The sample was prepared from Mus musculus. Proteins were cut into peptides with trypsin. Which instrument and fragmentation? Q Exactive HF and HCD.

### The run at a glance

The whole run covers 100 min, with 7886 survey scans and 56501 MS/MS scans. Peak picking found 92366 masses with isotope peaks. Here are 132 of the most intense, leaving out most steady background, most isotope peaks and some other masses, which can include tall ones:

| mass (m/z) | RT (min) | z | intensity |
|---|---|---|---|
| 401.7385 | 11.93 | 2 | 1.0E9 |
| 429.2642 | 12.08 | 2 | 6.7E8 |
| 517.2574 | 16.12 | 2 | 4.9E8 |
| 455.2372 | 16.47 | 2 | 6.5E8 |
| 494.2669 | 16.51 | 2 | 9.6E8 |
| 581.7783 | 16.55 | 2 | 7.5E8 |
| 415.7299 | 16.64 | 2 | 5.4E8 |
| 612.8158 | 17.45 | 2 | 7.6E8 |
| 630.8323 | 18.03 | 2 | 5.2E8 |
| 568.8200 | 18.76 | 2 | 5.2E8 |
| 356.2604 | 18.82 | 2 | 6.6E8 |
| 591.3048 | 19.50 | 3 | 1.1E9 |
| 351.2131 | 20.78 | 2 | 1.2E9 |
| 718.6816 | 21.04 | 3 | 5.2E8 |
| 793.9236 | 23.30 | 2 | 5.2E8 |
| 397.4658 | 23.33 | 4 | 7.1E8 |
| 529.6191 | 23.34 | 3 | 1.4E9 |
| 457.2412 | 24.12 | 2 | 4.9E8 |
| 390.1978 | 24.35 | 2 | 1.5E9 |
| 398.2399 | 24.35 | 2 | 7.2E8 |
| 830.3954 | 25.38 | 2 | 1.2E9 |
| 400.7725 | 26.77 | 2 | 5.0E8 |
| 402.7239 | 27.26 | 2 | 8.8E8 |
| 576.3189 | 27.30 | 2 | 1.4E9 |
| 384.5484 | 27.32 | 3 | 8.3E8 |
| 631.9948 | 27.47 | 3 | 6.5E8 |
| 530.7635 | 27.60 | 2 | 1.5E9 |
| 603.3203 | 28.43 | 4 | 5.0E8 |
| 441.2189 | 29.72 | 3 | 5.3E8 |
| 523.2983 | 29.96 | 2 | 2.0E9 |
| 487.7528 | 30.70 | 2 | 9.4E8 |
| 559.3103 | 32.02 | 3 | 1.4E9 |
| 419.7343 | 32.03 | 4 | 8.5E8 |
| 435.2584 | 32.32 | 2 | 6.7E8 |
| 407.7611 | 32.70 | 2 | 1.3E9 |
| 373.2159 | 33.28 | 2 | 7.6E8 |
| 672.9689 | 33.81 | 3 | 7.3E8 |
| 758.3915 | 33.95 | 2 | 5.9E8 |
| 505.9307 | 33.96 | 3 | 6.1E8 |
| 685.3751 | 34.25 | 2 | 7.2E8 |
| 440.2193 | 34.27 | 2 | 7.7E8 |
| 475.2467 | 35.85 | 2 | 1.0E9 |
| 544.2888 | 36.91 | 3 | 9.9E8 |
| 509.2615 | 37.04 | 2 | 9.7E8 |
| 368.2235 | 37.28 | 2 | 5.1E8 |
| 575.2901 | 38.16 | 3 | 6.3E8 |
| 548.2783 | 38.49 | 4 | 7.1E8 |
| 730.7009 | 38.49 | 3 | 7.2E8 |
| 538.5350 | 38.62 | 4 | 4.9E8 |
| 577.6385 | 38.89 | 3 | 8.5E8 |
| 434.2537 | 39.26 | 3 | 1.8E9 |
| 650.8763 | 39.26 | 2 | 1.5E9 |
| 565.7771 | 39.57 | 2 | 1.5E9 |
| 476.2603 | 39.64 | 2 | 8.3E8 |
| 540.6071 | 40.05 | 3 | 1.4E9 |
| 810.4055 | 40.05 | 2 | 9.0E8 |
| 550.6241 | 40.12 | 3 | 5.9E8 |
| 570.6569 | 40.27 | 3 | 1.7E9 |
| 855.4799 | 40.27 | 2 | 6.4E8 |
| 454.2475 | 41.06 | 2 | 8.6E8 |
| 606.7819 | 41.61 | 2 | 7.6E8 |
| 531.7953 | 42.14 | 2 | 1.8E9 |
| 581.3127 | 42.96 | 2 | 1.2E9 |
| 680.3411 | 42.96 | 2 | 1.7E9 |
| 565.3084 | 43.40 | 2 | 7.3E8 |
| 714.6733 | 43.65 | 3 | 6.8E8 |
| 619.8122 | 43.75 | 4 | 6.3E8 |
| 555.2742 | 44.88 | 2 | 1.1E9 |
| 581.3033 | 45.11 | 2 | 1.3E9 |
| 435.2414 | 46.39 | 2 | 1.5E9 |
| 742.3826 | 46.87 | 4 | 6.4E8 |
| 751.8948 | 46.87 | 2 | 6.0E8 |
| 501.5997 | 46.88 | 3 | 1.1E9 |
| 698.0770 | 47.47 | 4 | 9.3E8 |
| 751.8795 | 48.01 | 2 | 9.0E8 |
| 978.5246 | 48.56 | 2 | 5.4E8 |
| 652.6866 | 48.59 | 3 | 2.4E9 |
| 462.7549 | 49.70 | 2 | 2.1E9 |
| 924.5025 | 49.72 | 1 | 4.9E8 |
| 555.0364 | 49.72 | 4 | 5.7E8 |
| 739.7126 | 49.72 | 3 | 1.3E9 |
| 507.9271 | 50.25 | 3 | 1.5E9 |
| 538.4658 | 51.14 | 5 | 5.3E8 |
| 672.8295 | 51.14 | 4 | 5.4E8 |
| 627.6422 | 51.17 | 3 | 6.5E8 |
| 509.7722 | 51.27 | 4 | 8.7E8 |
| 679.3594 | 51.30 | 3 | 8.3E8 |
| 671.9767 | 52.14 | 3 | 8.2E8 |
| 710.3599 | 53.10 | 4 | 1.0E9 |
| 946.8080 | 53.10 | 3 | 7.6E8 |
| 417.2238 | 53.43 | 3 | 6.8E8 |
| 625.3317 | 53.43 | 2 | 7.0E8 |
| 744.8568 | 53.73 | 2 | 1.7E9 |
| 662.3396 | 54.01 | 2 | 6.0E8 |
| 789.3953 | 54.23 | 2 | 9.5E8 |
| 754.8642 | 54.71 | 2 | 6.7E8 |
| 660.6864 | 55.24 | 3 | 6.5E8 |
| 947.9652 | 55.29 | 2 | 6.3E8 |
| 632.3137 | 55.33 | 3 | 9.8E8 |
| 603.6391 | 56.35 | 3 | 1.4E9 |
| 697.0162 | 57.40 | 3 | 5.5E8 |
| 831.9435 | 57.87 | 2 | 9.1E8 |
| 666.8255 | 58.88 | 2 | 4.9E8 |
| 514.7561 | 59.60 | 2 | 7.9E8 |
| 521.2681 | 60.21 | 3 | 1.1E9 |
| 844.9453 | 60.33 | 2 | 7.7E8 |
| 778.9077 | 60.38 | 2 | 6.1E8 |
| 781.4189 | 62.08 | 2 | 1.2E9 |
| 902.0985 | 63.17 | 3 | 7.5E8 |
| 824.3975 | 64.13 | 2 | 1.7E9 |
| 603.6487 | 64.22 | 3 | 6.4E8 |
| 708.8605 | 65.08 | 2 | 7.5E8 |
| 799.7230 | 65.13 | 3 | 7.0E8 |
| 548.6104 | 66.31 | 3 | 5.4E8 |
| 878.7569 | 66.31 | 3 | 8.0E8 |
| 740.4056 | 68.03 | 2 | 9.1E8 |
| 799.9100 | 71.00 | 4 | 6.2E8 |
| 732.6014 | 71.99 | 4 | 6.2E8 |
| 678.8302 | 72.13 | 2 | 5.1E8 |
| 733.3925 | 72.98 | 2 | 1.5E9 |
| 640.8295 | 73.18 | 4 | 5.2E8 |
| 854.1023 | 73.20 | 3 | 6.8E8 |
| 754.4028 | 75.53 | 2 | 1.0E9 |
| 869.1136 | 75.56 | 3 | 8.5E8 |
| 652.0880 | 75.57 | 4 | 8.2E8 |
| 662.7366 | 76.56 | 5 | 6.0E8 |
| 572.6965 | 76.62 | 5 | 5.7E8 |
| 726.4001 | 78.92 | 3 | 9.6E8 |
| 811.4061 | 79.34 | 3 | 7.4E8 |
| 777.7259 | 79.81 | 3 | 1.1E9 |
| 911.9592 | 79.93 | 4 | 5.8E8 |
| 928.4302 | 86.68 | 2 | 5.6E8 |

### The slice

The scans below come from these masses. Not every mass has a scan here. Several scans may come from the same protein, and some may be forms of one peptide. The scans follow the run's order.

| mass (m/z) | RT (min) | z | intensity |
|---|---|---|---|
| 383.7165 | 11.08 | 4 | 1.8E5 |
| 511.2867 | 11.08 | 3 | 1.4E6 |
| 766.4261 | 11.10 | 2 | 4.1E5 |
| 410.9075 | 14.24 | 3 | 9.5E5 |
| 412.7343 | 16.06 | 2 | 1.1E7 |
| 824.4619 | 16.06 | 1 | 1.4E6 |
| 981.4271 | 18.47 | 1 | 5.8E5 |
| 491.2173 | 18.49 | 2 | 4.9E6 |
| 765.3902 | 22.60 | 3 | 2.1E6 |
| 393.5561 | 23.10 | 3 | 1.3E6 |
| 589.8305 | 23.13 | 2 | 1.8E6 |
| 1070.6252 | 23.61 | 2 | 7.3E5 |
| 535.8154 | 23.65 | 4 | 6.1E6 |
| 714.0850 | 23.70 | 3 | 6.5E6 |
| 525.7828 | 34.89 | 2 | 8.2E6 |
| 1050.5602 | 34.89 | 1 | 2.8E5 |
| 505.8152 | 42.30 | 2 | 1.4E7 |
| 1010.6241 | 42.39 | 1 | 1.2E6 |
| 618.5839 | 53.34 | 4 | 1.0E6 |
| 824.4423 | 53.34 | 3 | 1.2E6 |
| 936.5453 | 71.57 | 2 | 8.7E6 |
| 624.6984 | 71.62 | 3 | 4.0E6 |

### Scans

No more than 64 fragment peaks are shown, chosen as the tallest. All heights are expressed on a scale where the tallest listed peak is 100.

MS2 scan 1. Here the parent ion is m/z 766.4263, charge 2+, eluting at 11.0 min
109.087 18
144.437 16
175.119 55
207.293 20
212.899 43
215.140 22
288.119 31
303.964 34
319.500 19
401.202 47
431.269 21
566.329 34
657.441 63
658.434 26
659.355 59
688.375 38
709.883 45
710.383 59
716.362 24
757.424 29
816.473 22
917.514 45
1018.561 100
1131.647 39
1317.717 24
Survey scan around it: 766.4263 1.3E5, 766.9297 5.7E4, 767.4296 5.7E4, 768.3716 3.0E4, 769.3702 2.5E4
Fragment assignments: 175.119 y1 | 215.140 b2 | 288.119 int TGE | 401.202 b4 | 431.269 y3 | 566.329 y9++ | 659.355 y11++ | 688.375 y5 | 709.883 y12++ | 710.383 y12++ 13C | 757.424 precursor-H2O++ | 816.473 y6 | 917.514 y7 | 1018.561 y8 | 1131.647 y9 | 1317.717 y11
Ranking:
#1 ITGEITTKQEQKR (near certain)
Protein: Titin (Ttn, A2ASS6)

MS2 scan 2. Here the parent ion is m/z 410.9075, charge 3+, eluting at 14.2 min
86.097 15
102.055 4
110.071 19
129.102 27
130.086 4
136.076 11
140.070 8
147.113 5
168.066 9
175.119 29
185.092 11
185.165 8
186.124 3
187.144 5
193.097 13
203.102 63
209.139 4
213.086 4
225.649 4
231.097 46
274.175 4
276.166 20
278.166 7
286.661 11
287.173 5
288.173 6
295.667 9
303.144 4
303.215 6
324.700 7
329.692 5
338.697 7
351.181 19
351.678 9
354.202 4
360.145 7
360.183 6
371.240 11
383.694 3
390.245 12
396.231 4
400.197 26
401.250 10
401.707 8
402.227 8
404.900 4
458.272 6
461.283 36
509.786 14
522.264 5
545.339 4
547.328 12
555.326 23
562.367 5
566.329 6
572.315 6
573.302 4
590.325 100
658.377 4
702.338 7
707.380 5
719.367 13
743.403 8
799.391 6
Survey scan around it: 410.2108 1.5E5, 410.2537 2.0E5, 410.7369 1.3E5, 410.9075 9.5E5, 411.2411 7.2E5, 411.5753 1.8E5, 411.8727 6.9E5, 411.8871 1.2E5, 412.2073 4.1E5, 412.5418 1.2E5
Fragment assignments: 110.071 Imm-H | 175.119 y1 | 186.124 y3++ | 209.139 a2 | 278.166 y5++ | 288.173 b5++ | 329.692 b6-H2O++ | 338.697 b6++ | 371.240 y3 | 404.900 precursor-H2O+++ | 458.272 y4 | 547.328 y10++ | 555.326 y5 | 658.377 b6-H2O
Ranking:
#1 HVR[+14.0157]APTPSPVR (very likely)
Protein: Titin (Ttn, A2ASS6)

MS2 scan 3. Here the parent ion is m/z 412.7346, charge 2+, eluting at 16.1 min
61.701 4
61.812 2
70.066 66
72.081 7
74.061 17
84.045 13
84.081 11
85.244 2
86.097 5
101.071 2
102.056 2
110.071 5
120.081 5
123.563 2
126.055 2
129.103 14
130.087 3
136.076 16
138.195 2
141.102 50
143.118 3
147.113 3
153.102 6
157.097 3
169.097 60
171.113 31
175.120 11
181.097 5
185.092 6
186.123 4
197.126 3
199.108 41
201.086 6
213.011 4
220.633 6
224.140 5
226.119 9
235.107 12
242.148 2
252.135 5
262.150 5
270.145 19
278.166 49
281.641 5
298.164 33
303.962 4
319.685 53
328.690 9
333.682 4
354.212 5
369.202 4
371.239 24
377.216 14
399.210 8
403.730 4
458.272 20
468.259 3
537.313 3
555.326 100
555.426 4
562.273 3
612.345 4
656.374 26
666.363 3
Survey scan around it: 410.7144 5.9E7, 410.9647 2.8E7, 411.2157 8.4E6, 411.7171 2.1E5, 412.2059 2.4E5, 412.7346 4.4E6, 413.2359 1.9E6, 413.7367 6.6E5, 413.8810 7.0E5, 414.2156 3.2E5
Against scan 2, this peptide measures about 406.25 Da lighter. Recurring here: scan 2's y1, y3, y4, y5 and y5++.
Fragment assignments: 70.066 Imm-P | 72.081 Imm-V | 74.061 Imm-T | 141.102 a2 | 157.097 int PS-CO | 169.097 b2 | 171.113 int PT-CO | 175.120 y1 | 181.097 int PT-H2O | 185.092 int PS | 199.108 int PT | 220.633 y4-H2O++ | 242.148 a3 | 252.135 b3-H2O | 270.145 b3 | 278.166 y5++ | 319.685 y6-H2O++ | 328.690 y6++ | 354.212 y3-NH3 | 371.239 y3 | 377.216 y7++ | 403.730 precursor-H2O++ | 458.272 y4 | 537.313 y5-H2O | 555.326 y5 | 656.374 y6
Ranking:
#1 APTPSPVR (near certain)
Protein: Titin (Ttn, A2ASS6)

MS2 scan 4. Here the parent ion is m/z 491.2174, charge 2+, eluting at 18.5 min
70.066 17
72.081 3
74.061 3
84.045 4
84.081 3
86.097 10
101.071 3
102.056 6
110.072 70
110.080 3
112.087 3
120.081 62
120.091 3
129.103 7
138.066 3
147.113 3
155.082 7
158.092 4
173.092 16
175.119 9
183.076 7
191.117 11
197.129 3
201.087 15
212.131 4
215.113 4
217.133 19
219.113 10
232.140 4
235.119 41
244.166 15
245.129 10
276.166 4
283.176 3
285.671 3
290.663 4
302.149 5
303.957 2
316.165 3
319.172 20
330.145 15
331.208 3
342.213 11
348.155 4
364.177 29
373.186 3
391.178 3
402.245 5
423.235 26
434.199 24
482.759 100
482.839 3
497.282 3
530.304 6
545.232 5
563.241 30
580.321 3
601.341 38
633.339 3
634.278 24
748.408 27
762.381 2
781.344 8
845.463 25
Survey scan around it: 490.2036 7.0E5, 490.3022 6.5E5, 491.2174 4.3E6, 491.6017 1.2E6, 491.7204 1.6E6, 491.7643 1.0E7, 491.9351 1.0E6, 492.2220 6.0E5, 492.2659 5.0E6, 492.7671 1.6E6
Fragment assignments: 84.045 Imm-E-H2O | 102.056 a1 | 112.087 Imm-R-NH3 | 120.081 Imm-F | 158.092 y1-NH3 | 173.092 a2 | 175.119 y1 | 183.076 b2-H2O | 201.087 b2 | 215.113 y2-NH3 | 232.140 y2 | 302.149 y3-NH3 | 319.172 y3 | 330.145 b3-H2O | 348.155 b3 | 391.178 y7++ | 434.199 y4 | 545.232 y5-H2O | 563.241 y5 | 634.278 y6 | 781.344 y7
Ranking:
#1 EAFAEDSGR (near certain)
Protein: Titin (Ttn, A2ASS6)

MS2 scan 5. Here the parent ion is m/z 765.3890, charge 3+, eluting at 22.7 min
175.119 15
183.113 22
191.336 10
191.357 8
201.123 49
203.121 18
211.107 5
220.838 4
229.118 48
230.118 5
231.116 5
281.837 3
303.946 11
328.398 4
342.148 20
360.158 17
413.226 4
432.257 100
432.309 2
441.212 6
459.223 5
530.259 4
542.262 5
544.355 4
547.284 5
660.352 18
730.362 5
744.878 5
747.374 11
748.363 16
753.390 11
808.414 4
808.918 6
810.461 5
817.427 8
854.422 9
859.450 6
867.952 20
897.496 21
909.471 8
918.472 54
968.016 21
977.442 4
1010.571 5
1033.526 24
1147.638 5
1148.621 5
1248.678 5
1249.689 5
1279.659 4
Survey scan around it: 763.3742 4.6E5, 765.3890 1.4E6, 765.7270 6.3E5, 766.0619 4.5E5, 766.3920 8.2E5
Fragment assignments: 201.123 a2 | 203.121 int VM-CO | 211.107 b2-H2O | 229.118 b2 | 231.116 int VM | 342.148 b3-H2O | 360.158 b3 | 441.212 b4-H2O | 459.223 b4 | 542.262 b5-H2O | 544.355 y4 | 744.878 y12-NH3++ | 753.390 y12++ | 808.414 y13-H2O++ | 808.918 y13-NH3++ | 810.461 y6 | 817.427 y13++ | 859.450 y14-NH3++ | 867.952 y14++ | 897.496 y7 | 909.471 y15-H2O++ | 918.472 y15++ | 968.016 y16++ | 1010.571 y8 | 1033.526 y17++ | 1147.638 y9 | 1248.678 y10 | 1249.689 y10 13C
Ranking:
#1 EVMVTTQEQTHISHEQIRK (near certain)
Protein: Titin (Ttn, A2ASS6)

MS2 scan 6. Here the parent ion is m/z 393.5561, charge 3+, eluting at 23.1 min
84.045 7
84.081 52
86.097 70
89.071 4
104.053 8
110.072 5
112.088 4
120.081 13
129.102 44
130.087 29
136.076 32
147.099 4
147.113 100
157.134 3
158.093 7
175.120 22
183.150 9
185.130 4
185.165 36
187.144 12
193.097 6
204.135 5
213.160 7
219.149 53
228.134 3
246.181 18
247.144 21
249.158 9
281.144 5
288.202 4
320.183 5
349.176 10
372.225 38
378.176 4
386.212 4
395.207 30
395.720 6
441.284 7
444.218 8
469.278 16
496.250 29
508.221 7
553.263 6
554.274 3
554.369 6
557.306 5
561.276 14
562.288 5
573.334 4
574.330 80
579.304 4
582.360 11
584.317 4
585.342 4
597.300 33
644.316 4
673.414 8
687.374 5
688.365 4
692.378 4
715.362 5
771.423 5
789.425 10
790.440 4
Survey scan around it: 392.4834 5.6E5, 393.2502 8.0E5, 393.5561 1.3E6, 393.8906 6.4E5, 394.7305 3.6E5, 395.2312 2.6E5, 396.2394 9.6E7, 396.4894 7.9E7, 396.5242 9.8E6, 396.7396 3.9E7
Fragment assignments: 84.081 Imm-K-NH3 | 86.097 Imm-L/I | 112.088 Imm-R-NH3 | 136.076 Imm-Y | 158.093 y1-NH3 | 175.120 y1 | 372.225 b4 | 378.176 y3-NH3 | 395.207 y3 | 441.284 a5 | 469.278 b5 | 496.250 y4 | 554.369 a6 | 582.360 b6 | 597.300 y5 | 692.378 y6-H2O | 789.425 y7-H2O
Ranking:
#1 KSGVPLTTGYR (near certain)
Protein: Titin (Ttn, A2ASS6)

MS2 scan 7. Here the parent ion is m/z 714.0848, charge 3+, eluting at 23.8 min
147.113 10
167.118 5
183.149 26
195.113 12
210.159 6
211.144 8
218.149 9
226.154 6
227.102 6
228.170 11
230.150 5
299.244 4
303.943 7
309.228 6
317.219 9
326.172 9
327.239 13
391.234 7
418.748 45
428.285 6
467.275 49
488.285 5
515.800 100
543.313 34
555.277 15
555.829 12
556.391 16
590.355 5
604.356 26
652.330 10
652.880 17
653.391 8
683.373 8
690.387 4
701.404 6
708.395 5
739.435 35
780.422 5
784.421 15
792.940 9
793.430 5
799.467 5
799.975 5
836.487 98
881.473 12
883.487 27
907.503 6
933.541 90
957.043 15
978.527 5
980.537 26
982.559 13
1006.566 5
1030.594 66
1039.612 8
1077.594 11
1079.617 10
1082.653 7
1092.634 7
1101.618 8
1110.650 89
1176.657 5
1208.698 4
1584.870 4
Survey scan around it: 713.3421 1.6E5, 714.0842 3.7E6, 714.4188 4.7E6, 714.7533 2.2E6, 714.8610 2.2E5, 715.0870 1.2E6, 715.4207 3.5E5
Fragment assignments: 147.113 y1 | 167.118 int PP-CO | 195.113 int PP | 210.159 b2-H2O | 211.144 b2-NH3 | 218.149 y2 | 226.154 int KP | 227.102 int PE | 228.170 b2 | 230.150 int TK | 299.244 a3 | 309.228 b3-H2O | 317.219 y3 | 326.172 int VPE | 327.239 b3 | 391.234 int PPPV | 418.748 y8++ | 428.285 b4 | 467.275 y9++ | 488.285 int PPPPV | 515.800 y10++ | 543.313 y5 | 555.277 int PKEEA | 555.829 b10++ | 604.356 b11++ | 652.330 int PKEEAP | 652.880 b12++ | 701.404 b13++ | 739.435 y7 | 784.421 y15-NH3++ | 792.940 y15++ | 799.467 b15++ | 799.975 b15++ 13C | 836.487 y8 | 907.503 y17++ | 933.541 y9 | 957.043 y18++ | 1006.566 y19++ | 1030.594 y10 | 1039.612 b9 | 1082.653 a10 | 1092.634 b10-H2O | 1101.618 y11 | 1110.650 b10 | 1584.870 y15
Ranking:
#1 KVVTKPKEEAPPPPVPEVAK (near certain)
Protein: a variant or close relative of Titin (Ttn, A2ASS6)

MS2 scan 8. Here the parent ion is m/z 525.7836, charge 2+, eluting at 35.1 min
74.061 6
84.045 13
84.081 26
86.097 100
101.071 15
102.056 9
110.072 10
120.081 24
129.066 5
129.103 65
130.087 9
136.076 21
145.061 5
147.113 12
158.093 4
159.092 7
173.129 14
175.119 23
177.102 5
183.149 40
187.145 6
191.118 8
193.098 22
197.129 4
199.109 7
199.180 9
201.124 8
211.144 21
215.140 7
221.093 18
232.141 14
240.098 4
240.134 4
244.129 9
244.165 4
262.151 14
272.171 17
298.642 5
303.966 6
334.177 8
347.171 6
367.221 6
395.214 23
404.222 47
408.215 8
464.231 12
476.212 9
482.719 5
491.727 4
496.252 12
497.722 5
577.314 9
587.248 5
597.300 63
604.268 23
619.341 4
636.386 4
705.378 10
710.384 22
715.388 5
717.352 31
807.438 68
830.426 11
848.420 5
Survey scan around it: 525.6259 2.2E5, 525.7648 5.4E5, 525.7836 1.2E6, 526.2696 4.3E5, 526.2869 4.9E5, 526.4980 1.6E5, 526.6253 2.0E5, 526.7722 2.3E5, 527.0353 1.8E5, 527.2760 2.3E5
Against scan 6, the neutral mass is about 128.09 Da lighter. Recurring here: that scan's y1, y4 and y5. Shifted by that mass: that scan's b4 to 244.129 (b3 here).
Fragment assignments: 74.061 Imm-T | 86.097 Imm-L/I | 136.076 Imm-Y | 145.061 b2 | 158.093 y1-NH3 | 175.119 y1 | 244.129 b3 | 395.214 y7-H2O++ | 404.222 y7++ | 496.252 y4 | 597.300 y5 | 710.384 y6 | 807.438 y7
Ranking:
#1 SGVPLTTGYR (near certain)
Protein: Titin (Ttn, A2ASS6)

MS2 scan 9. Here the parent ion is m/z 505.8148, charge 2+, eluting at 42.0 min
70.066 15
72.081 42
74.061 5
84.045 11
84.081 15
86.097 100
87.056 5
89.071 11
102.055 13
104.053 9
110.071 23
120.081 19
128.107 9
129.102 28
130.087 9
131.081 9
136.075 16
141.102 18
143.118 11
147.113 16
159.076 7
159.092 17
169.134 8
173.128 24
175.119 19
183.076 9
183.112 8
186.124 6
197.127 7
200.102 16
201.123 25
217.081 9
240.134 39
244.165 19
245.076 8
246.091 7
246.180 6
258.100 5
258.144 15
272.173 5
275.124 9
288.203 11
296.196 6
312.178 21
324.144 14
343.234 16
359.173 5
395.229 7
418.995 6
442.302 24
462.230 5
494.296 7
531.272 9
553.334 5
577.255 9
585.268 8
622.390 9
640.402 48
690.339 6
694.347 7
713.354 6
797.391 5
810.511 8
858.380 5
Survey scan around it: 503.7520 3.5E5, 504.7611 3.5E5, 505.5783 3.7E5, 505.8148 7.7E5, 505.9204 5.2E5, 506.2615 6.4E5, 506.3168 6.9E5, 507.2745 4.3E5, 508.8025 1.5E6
Fragment assignments: 70.066 Imm-P | 72.081 Imm-V | 74.061 Imm-T | 84.081 Imm-K-NH3 | 86.097 Imm-L/I | 129.102 y1-H2O | 130.087 y1-NH3 | 131.081 int TG-CO | 147.113 y1 | 159.076 int TG | 169.134 int PV-CO | 173.128 a2 | 183.112 b2-H2O | 197.127 int PV | 201.123 b2 | 240.134 b3-H2O | 246.180 y2 | 258.144 b3 | 296.196 int PVV | 395.229 int PTPV | 442.302 y4 | 494.296 int PTPVV | 622.390 y6-H2O | 640.402 y6 | 810.511 y8
Ranking:
#1 VTGIPTPVVK (near certain)
Protein: Titin (Ttn, A2ASS6)

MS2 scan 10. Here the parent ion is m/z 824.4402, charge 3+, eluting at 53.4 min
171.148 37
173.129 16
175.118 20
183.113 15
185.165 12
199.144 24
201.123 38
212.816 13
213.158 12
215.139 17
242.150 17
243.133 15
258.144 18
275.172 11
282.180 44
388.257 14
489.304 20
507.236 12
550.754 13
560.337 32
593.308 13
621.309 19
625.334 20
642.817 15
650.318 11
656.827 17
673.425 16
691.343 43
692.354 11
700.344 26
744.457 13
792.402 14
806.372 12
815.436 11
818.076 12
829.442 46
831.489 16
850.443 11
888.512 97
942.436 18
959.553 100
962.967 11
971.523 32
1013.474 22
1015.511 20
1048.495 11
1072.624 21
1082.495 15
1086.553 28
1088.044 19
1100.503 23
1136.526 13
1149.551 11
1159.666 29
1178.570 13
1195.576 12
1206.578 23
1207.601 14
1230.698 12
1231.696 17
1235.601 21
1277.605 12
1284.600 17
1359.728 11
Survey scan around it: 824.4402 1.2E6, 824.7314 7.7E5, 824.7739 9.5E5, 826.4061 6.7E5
Fragment assignments: 173.129 a2 | 183.113 b2-H2O | 201.123 b2 | 215.139 int TL | 242.150 int LQ | 258.144 y2-NH3 | 275.172 y2 | 282.180 b3-H2O | 388.257 y3 | 489.304 y4 | 560.337 y5 | 621.309 b11++ | 656.827 b12++ | 673.425 y6 | 691.343 b13-H2O++ | 700.344 b13++ | 744.457 y7 | 792.402 b15++ | 831.489 y8 | 850.443 y17-NH3++ | 888.512 y9 | 959.553 y10 | 1072.624 y11 | 1086.553 y21++ | 1159.666 y12 | 1230.698 y13 | 1231.696 y13 13C | 1359.728 y14
Ranking:
#1 ISVPKTEHGYEASIAGSAIATLQK (near certain)
Protein: Titin (Ttn, A2ASS6)

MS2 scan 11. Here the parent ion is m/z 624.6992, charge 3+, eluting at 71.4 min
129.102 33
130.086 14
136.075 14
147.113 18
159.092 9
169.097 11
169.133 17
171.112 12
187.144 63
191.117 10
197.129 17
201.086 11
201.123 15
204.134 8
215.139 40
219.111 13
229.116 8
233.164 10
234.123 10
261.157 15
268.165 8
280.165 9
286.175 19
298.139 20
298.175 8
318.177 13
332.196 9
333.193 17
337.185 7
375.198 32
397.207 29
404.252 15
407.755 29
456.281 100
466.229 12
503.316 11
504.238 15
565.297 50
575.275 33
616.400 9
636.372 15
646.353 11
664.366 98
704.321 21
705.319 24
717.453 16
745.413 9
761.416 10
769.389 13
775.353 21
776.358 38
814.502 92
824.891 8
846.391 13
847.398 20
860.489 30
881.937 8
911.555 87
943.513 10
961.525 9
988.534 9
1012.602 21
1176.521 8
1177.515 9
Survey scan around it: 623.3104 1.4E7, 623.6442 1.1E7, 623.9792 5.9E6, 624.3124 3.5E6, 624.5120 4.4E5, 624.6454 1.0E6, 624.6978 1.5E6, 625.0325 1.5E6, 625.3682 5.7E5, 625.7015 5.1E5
Fragment assignments: 129.102 y1-H2O | 130.086 y1-NH3 | 147.113 y1 | 169.097 int PA | 169.133 a2 | 171.112 int GL | 187.144 int TL-CO | 197.129 b2 | 201.086 int AE | 201.123 int VT | 215.139 int TL | 229.116 int EV | 268.165 b3 | 280.165 int PVT-H2O | 298.139 int PAE | 298.175 int PVT | 337.185 int PAPA | 397.207 int PAEV | 404.252 y4 | 407.755 y8++ | 456.281 y9++ | 466.229 int PAPAE | 503.316 y5 | 565.297 b6 | 616.400 y6 | 636.372 a7 | 646.353 b7-H2O | 664.366 b7 | 717.453 y7 | 761.416 b8 | 814.502 y8 | 860.489 b9 | 911.555 y9 | 943.513 b10-H2O | 961.525 b10 | 1012.602 y10
Ranking:
#1 VPAPAEVPVTPPTLVSGLK (near certain)
Protein: Titin (Ttn, A2ASS6)

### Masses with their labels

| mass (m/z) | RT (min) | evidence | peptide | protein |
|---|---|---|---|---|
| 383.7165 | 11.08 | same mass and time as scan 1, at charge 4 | ITGEITTKQEQKR | Ttn |
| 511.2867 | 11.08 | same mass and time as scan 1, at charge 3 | ITGEITTKQEQKR | Ttn |
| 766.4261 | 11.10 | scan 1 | ITGEITTKQEQKR | Ttn |
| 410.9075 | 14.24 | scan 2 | HVR[+14.0157]APTPSPVR | Ttn |
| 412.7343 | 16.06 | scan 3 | APTPSPVR | Ttn |
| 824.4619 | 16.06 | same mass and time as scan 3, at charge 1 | APTPSPVR | Ttn |
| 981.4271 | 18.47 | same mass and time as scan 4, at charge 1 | EAFAEDSGR | Ttn |
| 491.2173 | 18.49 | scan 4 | EAFAEDSGR | Ttn |
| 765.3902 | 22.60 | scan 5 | EVMVTTQEQTHISHEQIRK | Ttn |
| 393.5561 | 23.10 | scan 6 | KSGVPLTTGYR | Ttn |
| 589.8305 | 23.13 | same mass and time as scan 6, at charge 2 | KSGVPLTTGYR | Ttn |
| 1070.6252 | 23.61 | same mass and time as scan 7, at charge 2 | KVVTKPKEEAPPPPVPEVAK | a variant or close relative of Ttn |
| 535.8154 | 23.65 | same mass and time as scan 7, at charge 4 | KVVTKPKEEAPPPPVPEVAK | a variant or close relative of Ttn |
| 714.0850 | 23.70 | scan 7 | KVVTKPKEEAPPPPVPEVAK | a variant or close relative of Ttn |
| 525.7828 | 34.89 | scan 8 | SGVPLTTGYR | Ttn |
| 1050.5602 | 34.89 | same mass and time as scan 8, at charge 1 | SGVPLTTGYR | Ttn |
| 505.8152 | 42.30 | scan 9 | VTGIPTPVVK | Ttn |
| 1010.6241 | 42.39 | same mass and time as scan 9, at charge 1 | VTGIPTPVVK | Ttn |
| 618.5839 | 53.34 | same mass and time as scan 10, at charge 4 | ISVPKTEHGYEASIAGSAIATLQK | Ttn |
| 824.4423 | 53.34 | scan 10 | ISVPKTEHGYEASIAGSAIATLQK | Ttn |
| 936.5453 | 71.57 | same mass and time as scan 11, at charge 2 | VPAPAEVPVTPPTLVSGLK | Ttn |
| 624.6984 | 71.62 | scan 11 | VPAPAEVPVTPPTLVSGLK | Ttn |

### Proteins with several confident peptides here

- Scans 1, 2, 3, 4, 5, 6, 7, 8, 9, 10 and 11: 11 peptides of Titin (Ttn, A2ASS6) or of its close relatives.